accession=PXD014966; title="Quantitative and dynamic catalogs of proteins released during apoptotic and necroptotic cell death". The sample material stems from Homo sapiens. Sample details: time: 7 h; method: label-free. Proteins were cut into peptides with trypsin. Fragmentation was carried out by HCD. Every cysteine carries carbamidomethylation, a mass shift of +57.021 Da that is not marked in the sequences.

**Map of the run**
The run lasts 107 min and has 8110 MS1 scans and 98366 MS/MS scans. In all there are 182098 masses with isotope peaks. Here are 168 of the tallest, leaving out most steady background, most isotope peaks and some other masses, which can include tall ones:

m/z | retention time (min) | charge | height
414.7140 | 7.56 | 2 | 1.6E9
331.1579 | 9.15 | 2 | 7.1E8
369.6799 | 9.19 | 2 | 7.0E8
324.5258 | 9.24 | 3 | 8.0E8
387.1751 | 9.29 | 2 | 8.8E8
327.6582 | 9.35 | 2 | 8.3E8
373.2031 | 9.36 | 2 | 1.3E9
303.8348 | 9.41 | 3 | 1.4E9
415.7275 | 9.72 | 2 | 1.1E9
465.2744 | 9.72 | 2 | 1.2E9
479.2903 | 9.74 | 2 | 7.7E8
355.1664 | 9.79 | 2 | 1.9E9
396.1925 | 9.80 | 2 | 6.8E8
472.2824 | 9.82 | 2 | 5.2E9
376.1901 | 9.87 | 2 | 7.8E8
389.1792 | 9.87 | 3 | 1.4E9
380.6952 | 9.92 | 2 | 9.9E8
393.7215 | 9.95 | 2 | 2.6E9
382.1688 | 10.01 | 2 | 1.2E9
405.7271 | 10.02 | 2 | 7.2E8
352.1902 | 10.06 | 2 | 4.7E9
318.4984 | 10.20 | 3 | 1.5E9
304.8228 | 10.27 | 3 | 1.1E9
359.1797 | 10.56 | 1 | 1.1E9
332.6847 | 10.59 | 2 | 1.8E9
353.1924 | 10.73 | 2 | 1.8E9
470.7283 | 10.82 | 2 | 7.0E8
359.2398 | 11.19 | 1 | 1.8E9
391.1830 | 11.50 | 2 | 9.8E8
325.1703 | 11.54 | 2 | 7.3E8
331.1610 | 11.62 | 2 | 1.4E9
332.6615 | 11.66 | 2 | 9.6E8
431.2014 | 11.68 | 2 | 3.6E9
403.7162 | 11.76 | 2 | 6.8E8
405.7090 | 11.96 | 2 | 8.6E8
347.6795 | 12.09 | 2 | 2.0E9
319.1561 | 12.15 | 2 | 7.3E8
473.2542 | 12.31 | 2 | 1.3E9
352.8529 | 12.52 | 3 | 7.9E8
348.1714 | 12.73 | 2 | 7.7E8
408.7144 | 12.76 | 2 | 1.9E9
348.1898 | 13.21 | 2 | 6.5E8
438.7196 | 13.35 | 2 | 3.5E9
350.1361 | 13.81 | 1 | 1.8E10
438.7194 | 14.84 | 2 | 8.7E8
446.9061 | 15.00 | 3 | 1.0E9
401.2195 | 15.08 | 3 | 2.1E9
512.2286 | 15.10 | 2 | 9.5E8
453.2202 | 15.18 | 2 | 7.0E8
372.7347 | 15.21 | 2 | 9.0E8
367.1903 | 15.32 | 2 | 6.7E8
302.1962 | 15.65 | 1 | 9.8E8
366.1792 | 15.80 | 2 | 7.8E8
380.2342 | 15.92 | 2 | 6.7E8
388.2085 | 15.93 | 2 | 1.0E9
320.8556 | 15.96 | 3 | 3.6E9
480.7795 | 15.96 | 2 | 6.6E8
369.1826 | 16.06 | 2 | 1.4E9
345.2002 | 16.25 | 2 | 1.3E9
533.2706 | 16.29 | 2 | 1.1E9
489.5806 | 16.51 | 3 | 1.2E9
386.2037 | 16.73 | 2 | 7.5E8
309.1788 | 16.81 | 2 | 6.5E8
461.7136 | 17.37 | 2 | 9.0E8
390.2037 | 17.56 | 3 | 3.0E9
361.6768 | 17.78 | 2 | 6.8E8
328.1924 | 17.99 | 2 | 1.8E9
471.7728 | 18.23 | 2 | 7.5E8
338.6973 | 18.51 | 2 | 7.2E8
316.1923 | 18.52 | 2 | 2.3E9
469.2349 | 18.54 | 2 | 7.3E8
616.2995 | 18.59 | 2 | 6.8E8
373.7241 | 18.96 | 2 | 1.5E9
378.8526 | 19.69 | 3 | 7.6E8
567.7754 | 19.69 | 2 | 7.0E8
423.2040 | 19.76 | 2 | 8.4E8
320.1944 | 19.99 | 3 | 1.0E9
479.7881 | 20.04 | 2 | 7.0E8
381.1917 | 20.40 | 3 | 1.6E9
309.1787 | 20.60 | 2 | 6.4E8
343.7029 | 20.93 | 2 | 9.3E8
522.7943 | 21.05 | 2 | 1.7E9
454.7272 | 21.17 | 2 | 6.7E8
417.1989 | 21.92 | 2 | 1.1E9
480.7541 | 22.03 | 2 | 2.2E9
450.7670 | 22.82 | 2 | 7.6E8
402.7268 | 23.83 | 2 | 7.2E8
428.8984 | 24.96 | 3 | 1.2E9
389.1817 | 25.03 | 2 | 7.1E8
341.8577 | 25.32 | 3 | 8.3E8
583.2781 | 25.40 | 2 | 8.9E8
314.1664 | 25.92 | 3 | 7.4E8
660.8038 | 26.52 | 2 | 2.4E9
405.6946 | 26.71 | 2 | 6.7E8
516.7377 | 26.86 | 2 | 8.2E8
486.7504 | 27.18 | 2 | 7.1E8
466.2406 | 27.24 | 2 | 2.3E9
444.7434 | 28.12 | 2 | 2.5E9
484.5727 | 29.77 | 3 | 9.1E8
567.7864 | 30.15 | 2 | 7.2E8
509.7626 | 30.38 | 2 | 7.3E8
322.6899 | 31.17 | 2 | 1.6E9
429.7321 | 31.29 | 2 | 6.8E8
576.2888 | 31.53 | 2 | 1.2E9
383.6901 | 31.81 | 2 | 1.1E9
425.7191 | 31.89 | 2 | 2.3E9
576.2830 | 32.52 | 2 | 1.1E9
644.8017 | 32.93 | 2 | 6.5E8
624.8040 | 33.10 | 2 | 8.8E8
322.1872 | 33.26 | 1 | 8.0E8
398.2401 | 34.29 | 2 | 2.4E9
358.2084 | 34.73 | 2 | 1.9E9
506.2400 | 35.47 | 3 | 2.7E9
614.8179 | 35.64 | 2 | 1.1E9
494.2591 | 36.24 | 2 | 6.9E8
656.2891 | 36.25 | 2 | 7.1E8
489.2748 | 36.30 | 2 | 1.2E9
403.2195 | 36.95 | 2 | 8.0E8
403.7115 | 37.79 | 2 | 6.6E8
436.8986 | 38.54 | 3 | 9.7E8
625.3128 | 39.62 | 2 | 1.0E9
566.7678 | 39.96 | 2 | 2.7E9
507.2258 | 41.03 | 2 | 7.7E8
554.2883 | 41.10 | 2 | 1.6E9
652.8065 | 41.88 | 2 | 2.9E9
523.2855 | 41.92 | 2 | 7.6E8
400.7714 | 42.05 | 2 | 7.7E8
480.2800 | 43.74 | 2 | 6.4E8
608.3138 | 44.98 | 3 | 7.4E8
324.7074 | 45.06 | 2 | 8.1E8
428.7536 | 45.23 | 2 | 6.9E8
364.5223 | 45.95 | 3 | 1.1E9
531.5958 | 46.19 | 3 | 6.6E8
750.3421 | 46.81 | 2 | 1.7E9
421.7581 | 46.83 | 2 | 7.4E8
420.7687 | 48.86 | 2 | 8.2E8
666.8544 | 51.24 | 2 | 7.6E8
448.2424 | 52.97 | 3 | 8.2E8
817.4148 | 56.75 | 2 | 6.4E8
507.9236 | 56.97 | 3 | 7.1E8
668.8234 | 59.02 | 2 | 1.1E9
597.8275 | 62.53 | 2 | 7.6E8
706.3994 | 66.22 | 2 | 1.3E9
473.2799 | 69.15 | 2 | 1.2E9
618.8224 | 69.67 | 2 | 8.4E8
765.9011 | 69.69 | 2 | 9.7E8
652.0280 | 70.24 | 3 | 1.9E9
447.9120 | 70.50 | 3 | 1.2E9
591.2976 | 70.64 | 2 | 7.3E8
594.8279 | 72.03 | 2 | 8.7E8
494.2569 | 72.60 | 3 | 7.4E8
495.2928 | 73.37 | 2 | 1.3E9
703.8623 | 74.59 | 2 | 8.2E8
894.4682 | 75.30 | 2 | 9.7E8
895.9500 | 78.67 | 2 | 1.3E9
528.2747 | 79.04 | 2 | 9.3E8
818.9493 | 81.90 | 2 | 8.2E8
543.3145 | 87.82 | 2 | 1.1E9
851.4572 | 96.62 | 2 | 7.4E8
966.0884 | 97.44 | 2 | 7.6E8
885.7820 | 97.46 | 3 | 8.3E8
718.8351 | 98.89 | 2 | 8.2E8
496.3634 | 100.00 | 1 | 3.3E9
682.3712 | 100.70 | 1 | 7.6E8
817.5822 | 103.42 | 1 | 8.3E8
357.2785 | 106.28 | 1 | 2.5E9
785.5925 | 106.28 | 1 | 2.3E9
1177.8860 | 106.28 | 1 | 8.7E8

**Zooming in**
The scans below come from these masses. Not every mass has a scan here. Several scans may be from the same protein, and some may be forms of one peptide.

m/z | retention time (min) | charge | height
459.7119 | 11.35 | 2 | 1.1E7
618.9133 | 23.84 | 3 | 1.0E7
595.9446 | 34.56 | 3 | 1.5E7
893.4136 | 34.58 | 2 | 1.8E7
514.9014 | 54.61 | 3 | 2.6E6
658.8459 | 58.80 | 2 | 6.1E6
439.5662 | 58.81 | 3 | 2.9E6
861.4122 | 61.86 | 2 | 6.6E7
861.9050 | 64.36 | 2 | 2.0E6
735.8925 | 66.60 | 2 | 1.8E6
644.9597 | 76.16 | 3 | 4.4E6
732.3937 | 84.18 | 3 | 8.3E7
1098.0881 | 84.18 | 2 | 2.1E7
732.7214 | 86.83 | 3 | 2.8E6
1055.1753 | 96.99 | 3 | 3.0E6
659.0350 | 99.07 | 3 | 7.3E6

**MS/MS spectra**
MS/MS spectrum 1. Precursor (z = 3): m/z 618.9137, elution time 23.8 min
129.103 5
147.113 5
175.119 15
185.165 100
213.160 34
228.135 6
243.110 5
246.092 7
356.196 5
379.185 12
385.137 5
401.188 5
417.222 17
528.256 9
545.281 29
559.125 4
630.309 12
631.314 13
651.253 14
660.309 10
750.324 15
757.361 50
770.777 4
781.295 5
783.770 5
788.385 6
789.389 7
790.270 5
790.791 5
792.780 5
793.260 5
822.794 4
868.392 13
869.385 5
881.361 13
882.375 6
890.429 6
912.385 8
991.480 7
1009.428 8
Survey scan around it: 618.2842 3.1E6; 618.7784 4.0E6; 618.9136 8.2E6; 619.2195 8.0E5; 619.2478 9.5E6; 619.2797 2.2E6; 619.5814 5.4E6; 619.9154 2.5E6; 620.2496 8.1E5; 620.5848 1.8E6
Top hit: LVAGEM[Oxidation]GQNEPDQGGQR plus an iron(III) ion in place of three protons (+52.911 Da), site not determined 40%
From: 3-hydroxyacyl-CoA dehydrogenase type-2 (HSD17B10, Q99714), if the peptide is right
Interpreted peaks: 175.12 (y1), 185.17 (a2), 213.16 (b2), 228.14 (internal-VAG), 243.11 (internal-QN), 379.19 (y7++), 417.22 (y4), 528.26 (y5-NH3), 545.28 (y5), 660.31 (y6), 757.36 (y7), 868.39 (y8-H2O), 869.39 (y8-NH3)

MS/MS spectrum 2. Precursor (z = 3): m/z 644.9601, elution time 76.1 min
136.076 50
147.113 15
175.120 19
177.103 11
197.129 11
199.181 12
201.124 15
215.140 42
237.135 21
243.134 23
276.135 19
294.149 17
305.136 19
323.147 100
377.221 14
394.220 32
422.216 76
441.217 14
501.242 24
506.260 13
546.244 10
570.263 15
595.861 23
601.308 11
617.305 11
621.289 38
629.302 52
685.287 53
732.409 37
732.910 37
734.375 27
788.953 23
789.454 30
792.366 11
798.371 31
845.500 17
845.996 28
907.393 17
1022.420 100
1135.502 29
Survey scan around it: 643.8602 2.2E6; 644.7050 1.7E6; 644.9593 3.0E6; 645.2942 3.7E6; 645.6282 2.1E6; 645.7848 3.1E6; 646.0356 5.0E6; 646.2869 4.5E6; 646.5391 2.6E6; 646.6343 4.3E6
Top hit: DRTQQYDDLIDEFM[Oxidation]K 99%
From: NAD-dependent malic enzyme, mitochondrial (ME2, P23368)
Interpreted peaks: 136.08 (imm(Y)), 147.11 (y1), 294.15 (y2), 377.22 (y3-CH4SO), 441.22 (y3), 501.24 (b4), 506.26 (y4-CH4SO), 570.26 (y4), 601.31 (a5), 621.29 (y5-CH4SO), 629.30 (b5), 685.29 (y5), 734.38 (y6-CH4SO), 792.37 (b6), 798.37 (y6), 907.39 (b7), 1022.42 (b8), 1135.50 (b9)

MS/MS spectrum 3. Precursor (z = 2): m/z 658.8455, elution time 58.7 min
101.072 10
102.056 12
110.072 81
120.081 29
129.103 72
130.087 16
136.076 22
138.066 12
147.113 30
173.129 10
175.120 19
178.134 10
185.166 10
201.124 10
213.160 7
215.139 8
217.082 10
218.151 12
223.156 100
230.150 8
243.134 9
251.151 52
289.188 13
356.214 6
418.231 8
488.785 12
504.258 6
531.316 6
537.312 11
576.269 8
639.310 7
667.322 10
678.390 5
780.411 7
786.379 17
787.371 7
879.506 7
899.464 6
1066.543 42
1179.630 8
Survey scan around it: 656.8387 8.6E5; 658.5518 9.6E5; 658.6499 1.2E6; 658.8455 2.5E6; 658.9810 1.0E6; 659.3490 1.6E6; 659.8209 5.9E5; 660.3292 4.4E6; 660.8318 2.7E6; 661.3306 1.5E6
Top hit: HISDSVFLEAAK 99%
From: NAD-dependent malic enzyme, mitochondrial (ME2, P23368)
Interpreted peaks: 102.06 (imm(E)), 110.07 (imm(H)), 120.08 (imm(F)), 129.10 (y1-H2O), 130.09 (y1-NH3), 147.11 (y1), 201.12 (y2-NH3), 215.14 (internal-LE-CO), 218.15 (y2), 223.16 (a2), 243.13 (internal-LE), 251.15 (b2), 289.19 (y3), 418.23 (y4), 531.32 (y5), 639.31 (b6), 678.39 (y6), 786.38 (b7), 899.46 (b8), 1066.54 (y10), 1179.63 (y11)

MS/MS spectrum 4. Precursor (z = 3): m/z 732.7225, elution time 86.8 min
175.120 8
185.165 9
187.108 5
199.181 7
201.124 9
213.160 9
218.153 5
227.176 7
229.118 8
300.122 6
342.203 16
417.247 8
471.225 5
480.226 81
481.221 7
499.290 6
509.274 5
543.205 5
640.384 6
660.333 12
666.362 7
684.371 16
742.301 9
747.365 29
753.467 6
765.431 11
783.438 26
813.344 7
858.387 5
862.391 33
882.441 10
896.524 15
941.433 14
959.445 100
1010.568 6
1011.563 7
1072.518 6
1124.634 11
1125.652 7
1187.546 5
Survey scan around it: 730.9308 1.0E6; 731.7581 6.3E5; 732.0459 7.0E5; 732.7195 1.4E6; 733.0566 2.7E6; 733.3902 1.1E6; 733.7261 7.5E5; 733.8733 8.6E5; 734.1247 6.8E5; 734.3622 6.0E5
Top hit: LVGQGASAVLLDLPN[Deamidated]SGGEAQAK 99%
From: 3-hydroxyacyl-CoA dehydrogenase type-2 (HSD17B10, Q99714)
Interpreted peaks: 185.17 (a2), 199.18 (internal-LL-CO), 201.12 (y2-NH3), 213.16 (b2), 218.15 (y2), 227.18 (internal-LL), 229.12 (internal-LD), 300.12 (internal-PN[Deamidated]S), 342.20 (internal-LLD), 417.25 (y4), 471.23 (y10-H2O++), 480.23 (y10++), 509.27 (b6-NH3), 543.21 (internal-PN[Deamidated]SGGE), 660.33 (y7), 666.36 (b8-H2O), 684.37 (b8), 747.37 (y8), 765.43 (b9-H2O), 783.44 (b9), 862.39 (y9), 896.52 (b10), 941.43 (y10-H2O), 959.45 (y10), 1124.63 (b12), 1187.55 (y12)

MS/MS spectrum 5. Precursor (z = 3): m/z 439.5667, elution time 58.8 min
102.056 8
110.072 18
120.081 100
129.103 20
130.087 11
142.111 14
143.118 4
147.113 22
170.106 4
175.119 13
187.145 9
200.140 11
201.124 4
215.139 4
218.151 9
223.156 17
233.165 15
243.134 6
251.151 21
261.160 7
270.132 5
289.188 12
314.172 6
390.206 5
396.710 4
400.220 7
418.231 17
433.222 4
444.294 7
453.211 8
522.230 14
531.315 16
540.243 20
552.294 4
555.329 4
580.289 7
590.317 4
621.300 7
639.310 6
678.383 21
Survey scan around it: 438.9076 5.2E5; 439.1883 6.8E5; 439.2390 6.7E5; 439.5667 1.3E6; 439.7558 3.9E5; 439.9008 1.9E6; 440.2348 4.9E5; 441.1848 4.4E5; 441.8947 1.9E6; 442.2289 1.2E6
The same neutral mass as scan 3, in a different charge state and at about the same time. Recurring here: scan 3's b2, b6, y1, y2, y3, y4, y5 and y6.
Top hit: HISDSVFLEAAK 99%
From: NAD-dependent malic enzyme, mitochondrial (ME2, P23368)
Interpreted peaks: 102.06 (imm(E)), 110.07 (imm(H)), 120.08 (imm(F)), 129.10 (y1-H2O), 130.09 (y1-NH3), 147.11 (y1), 200.14 (y2-H2O), 201.12 (y2-NH3), 215.14 (internal-LE-CO), 218.15 (y2), 223.16 (a2), 233.17 (internal-FL-CO), 243.13 (internal-LE), 251.15 (b2), 261.16 (internal-FL), 289.19 (y3), 314.17 (internal-LEA), 390.21 (internal-FLE), 400.22 (y4-H2O), 418.23 (y4), 453.21 (b4), 522.23 (b5-H2O), 531.32 (y5), 540.24 (b5), 590.32 (y11++), 621.30 (b6-H2O), 639.31 (b6), 678.38 (y6)

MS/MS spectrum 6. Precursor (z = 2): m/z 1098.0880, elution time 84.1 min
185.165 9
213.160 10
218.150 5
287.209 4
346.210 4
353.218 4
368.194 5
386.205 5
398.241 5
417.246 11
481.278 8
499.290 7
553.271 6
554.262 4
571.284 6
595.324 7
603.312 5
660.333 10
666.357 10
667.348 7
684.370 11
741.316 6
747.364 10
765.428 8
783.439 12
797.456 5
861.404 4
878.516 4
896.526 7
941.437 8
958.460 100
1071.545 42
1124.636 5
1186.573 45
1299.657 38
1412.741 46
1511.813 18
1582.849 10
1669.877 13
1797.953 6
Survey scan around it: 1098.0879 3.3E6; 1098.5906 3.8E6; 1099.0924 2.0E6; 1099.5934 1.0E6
Compared with scan 4, this peptide measures about 0.98 Da lighter. Recurring here: scan 4's b8, b9, b10, b12, y2, y4, y7 and y8. Shifted by that mass: that scan's y9 to 861.40, y10 to 958.46, y12 to 1186.57.
Top hit: LVGQGASAVLLDLPNSGGEAQAK 99%
From: 3-hydroxyacyl-CoA dehydrogenase type-2 (HSD17B10, Q99714)
Interpreted peaks: 185.17 (a2), 213.16 (b2), 218.15 (y2), 346.21 (y3), 398.24 (b4), 417.25 (y4), 595.32 (b7-H2O), 603.31 (y6), 660.33 (y7), 666.36 (b8-H2O), 667.35 (b8-NH3), 684.37 (b8), 747.36 (y8), 765.43 (b9-H2O), 783.44 (b9), 861.40 (y9), 878.52 (b10-H2O), 896.53 (b10), 941.44 (y10-NH3), 958.46 (y10), 1071.55 (y11), 1124.64 (b12), 1186.57 (y12), 1299.66 (y13), 1412.74 (y14), 1511.81 (y15), 1582.85 (y16), 1669.88 (y17), 1797.95 (y19)

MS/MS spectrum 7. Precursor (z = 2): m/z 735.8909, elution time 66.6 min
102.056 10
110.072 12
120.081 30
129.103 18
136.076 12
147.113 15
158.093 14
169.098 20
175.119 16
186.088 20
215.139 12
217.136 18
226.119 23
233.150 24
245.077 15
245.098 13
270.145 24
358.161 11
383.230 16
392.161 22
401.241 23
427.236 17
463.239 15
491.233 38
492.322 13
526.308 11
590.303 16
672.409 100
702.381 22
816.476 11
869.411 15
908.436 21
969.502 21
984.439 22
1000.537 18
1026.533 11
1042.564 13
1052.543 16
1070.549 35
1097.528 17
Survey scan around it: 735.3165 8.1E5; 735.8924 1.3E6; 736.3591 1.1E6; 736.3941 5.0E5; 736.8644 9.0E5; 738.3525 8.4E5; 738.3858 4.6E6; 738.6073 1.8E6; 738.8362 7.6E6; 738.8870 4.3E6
Top hit: QRLEEIAETPATI 90%
From: Ras association domain-containing protein 2 (RASSF2, P50749)
Interpreted peaks: 102.06 (imm(E)), 215.14 (y2-H2O), 233.15 (y2), 383.23 (y4-H2O), 401.24 (y4), 969.50 (b8), 1052.54 (b9-H2O), 1070.55 (b9)

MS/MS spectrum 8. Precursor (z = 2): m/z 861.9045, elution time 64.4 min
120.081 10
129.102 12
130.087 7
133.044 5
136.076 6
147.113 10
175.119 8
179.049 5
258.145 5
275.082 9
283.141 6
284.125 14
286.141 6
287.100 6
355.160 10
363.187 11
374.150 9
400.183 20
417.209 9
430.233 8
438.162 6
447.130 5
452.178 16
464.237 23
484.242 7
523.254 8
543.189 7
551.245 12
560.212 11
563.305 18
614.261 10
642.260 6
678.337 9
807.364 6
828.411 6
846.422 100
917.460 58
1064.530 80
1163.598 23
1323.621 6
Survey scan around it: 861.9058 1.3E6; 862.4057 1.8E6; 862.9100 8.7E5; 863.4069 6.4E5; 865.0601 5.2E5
Top hit: LGN[Deamidated]NCVFAPADVTSEK 90%
From: 3-hydroxyacyl-CoA dehydrogenase type-2 (HSD17B10, Q99714)
Interpreted peaks: 120.08 (imm(F)), 129.10 (y1-H2O), 130.09 (y1-NH3), 133.04 (imm(C(cam))), 147.11 (y1), 258.15 (a3), 275.08 (internal-NC), 284.13 (internal-PAD), 286.14 (b3), 287.10 (internal-GN[Deamidated]N), 355.16 (internal-APAD), 363.19 (y3), 374.15 (internal-NCV), 400.18 (b4), 447.13 (internal-GN[Deamidated]NC), 464.24 (y4), 484.24 (internal-PADVT), 543.19 (b5-NH3), 560.21 (b5), 563.31 (y5), 642.26 (b6-NH3), 678.34 (y6), 828.41 (y8-H2O), 846.42 (y8), 917.46 (y9), 1064.53 (y10), 1163.60 (y11), 1323.62 (y12)

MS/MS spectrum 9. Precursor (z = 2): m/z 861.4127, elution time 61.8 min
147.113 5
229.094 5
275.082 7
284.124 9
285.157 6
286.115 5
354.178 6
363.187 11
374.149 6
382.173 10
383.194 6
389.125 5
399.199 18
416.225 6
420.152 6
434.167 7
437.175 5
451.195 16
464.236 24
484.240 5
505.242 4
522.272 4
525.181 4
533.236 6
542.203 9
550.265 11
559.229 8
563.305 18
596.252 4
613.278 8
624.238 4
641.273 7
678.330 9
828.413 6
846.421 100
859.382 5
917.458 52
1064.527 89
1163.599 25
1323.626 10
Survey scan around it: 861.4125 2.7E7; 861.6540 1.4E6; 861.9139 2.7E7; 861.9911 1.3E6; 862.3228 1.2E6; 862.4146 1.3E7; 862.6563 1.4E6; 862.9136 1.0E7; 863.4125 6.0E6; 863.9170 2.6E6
Against scan 8, the neutral mass is about 0.98 Da lighter. Recurring here: scan 8's y4, y5, y6, y8, y9, y10, y11 and y12. Moved by the same mass: that scan's b3 to 285.16, b4 to 399.20, b5 to 559.23.
Top hit: LGNNCVFAPADVTSEK 99%
From: 3-hydroxyacyl-CoA dehydrogenase type-2 (HSD17B10, Q99714)
Interpreted peaks: 147.11 (y1), 229.09 (internal-NN), 275.08 (internal-NC), 284.12 (internal-PAD), 285.16 (b3), 286.12 (internal-GNN), 363.19 (y3), 374.15 (internal-NCV), 382.17 (b4-NH3), 383.19 (internal-PADV), 389.13 (internal-NNC), 399.20 (b4), 464.24 (y4), 484.24 (internal-PADVT), 542.20 (b5-NH3), 559.23 (b5), 563.31 (y5), 641.27 (b6-NH3), 678.33 (y6), 828.41 (y8-H2O), 846.42 (y8), 859.38 (b8-NH3), 917.46 (y9), 1064.53 (y10), 1163.60 (y11), 1323.63 (y12)

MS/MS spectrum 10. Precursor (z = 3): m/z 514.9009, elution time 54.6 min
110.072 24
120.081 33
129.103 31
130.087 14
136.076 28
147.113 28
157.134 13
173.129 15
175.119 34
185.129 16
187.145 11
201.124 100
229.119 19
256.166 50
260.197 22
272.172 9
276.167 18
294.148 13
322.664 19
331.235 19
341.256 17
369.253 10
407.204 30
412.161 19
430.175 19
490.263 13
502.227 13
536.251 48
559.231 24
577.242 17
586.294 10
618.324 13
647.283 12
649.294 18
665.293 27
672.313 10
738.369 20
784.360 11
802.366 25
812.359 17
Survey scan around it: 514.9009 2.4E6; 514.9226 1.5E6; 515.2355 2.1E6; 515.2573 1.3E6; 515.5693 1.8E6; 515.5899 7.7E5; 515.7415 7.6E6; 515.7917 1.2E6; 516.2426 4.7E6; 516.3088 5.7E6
Top hit: EYHFISTEEMTR 99%
From: 55 kDa erythrocyte membrane protein (MPP1, Q00013)
Interpreted peaks: 110.07 (imm(H)), 120.08 (imm(F)), 136.08 (imm(Y)), 175.12 (y1), 276.17 (y2), 407.20 (y3), 412.16 (b3-H2O), 430.18 (b3), 536.25 (y4), 559.23 (b4-H2O), 577.24 (b4), 647.28 (y5-H2O), 665.29 (y5), 672.31 (b5-H2O)

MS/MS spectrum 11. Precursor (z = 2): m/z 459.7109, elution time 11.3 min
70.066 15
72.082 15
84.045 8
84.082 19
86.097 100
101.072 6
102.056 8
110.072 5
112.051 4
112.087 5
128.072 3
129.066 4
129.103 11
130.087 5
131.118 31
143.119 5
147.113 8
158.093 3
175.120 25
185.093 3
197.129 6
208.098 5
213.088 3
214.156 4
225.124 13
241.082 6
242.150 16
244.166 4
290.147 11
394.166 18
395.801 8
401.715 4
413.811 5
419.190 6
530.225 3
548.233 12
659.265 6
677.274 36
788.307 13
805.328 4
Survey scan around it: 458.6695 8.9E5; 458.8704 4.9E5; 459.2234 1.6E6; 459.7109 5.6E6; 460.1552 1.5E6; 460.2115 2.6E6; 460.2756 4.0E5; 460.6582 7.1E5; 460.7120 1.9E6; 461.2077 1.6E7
Top hit: LQEEEDR 99%
From: Ras association domain-containing protein 2 (RASSF2, P50749) (or a close relative)
Interpreted peaks: 84.05 (imm(E-H2O)), 86.10 (imm(L/I)), 101.07 (imm(Q)), 102.06 (imm(E)), 112.09 (imm(R-NH3)), 158.09 (y1-NH3), 175.12 (y1), 214.16 (a2), 225.12 (b2-NH3), 242.15 (b2), 290.15 (y2), 394.17 (y6-H2O++), 419.19 (y3), 530.23 (y4-H2O), 548.23 (y4), 659.27 (y5-H2O), 677.27 (y5), 788.31 (y6-NH3), 805.33 (y6)

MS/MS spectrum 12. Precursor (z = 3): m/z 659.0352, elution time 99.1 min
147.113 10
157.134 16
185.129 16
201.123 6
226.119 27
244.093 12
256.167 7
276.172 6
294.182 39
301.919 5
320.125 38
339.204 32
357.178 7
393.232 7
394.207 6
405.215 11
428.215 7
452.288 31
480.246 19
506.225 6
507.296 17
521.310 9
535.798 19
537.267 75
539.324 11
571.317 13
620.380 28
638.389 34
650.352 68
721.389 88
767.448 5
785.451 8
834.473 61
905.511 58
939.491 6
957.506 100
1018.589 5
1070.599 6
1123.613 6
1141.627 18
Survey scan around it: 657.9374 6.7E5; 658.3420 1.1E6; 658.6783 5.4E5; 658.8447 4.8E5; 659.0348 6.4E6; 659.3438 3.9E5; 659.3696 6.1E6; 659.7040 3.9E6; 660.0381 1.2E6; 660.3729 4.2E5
Top hit: not identified

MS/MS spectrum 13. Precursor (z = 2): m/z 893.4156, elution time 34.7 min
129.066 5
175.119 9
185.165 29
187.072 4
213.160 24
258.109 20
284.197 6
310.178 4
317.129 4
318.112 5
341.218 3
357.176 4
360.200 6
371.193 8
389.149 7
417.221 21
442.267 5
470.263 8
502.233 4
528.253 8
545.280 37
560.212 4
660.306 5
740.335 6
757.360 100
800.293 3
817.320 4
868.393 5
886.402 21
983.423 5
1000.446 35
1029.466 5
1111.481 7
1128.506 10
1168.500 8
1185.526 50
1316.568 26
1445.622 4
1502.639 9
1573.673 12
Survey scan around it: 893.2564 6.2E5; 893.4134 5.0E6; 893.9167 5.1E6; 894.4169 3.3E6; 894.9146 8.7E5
Top hit: LVAGEMGQNEPDQGGQR 99%
From: 3-hydroxyacyl-CoA dehydrogenase type-2 (HSD17B10, Q99714)
Interpreted peaks: 129.07 (internal-AG), 175.12 (y1), 185.17 (a2), 187.07 (internal-GE), 213.16 (b2), 258.11 (internal-AGE), 284.20 (b3), 317.13 (internal-MGQ), 318.11 (internal-GEM), 341.22 (b4), 357.18 (internal-VAGE), 360.20 (y3), 389.15 (internal-AGEM), 417.22 (y4), 442.27 (a5), 470.26 (b5), 528.25 (y5-NH3), 545.28 (y5), 660.31 (y6), 740.34 (y7-NH3), 757.36 (y7), 868.39 (y8-H2O), 886.40 (y8), 983.42 (y9-NH3), 1000.45 (y9), 1029.47 (b10), 1111.48 (y10-NH3), 1128.51 (y10), 1168.50 (y11-NH3), 1185.53 (y11), 1316.57 (y12), 1445.62 (y13), 1502.64 (y14), 1573.67 (y15)

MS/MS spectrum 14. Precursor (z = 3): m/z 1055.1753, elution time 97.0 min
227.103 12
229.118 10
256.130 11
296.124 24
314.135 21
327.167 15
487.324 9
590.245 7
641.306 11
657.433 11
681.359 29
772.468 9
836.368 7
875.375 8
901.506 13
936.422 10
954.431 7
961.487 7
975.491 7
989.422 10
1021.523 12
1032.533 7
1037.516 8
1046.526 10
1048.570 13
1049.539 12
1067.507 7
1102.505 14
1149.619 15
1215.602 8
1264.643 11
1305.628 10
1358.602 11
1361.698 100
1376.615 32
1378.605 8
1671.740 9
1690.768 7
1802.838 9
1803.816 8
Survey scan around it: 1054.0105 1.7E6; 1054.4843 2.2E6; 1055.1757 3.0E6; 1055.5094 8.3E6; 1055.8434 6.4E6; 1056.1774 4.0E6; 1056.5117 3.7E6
Top hit: IDSYQEPFTHSAPESIPDTFEDAVNILK 90%
From: NAD-dependent malic enzyme, mitochondrial (ME2, P23368)
Interpreted peaks: 227.10 (internal-EP), 229.12 (b2), 256.13 (internal-SAP), 296.12 (internal-PES-H2O), 314.14 (internal-PES), 487.32 (y4), 590.25 (b5-NH3), 641.31 (internal-PFTHSA), 657.43 (y6), 681.36 (y12++), 772.47 (y7), 836.37 (b15-H2O++), 901.51 (y8), 1048.57 (y9), 1149.62 (y10), 1264.64 (y11), 1358.60 (b12-H2O), 1361.70 (y12), 1376.62 (b12), 1671.74 (b15-H2O), 1802.84 (b16)

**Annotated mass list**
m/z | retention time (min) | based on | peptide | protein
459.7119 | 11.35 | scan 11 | LQEEEDR | RASSF2 (or a close relative)
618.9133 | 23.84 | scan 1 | LVAGEM[Oxidation]GQNEPDQGGQR + an iron(III) ion in place of three protons (+52.911 Da) (site open) (only a guess) | HSD17B10, if the peptide is right
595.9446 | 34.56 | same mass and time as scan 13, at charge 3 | LVAGEMGQNEPDQGGQR | HSD17B10
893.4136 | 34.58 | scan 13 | LVAGEMGQNEPDQGGQR | HSD17B10
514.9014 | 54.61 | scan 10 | EYHFISTEEMTR | MPP1
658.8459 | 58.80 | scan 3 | HISDSVFLEAAK | ME2
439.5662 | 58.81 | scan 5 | HISDSVFLEAAK | ME2
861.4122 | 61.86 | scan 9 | LGNNCVFAPADVTSEK | HSD17B10
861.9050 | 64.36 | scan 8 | LGN[Deamidated]NCVFAPADVTSEK | HSD17B10
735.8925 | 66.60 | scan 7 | QRLEEIAETPATI | RASSF2
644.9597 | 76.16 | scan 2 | DRTQQYDDLIDEFM[Oxidation]K | ME2
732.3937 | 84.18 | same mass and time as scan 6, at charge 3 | LVGQGASAVLLDLPNSGGEAQAK | HSD17B10
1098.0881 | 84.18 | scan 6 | LVGQGASAVLLDLPNSGGEAQAK | HSD17B10
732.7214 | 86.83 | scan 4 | LVGQGASAVLLDLPN[Deamidated]SGGEAQAK | HSD17B10
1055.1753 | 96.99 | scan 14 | IDSYQEPFTHSAPESIPDTFEDAVNILK | ME2
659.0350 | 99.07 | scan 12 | unknown | -

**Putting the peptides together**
- Scans 2, 3, 5 and 14: 3 peptides of NAD-dependent malic enzyme, mitochondrial (ME2, P23368). These scans cover residues 226-240, 358-385 and 485-496 of its 584 residues.
- Scans 4, 6, 8, 9 and 13: 3 peptides of 3-hydroxyacyl-CoA dehydrogenase type-2 (HSD17B10, Q99714). These scans cover residues 30-52, 54-69 and 131-147 of its 261 residues. Scan 1 may belong here too.
- Scans 7 and 11: 2 peptides of Ras association domain-containing protein 2 (RASSF2, P50749). These scans cover residues 290-296 and 314-326 of its 326 residues. 1 of the peptides could also come from a close relative.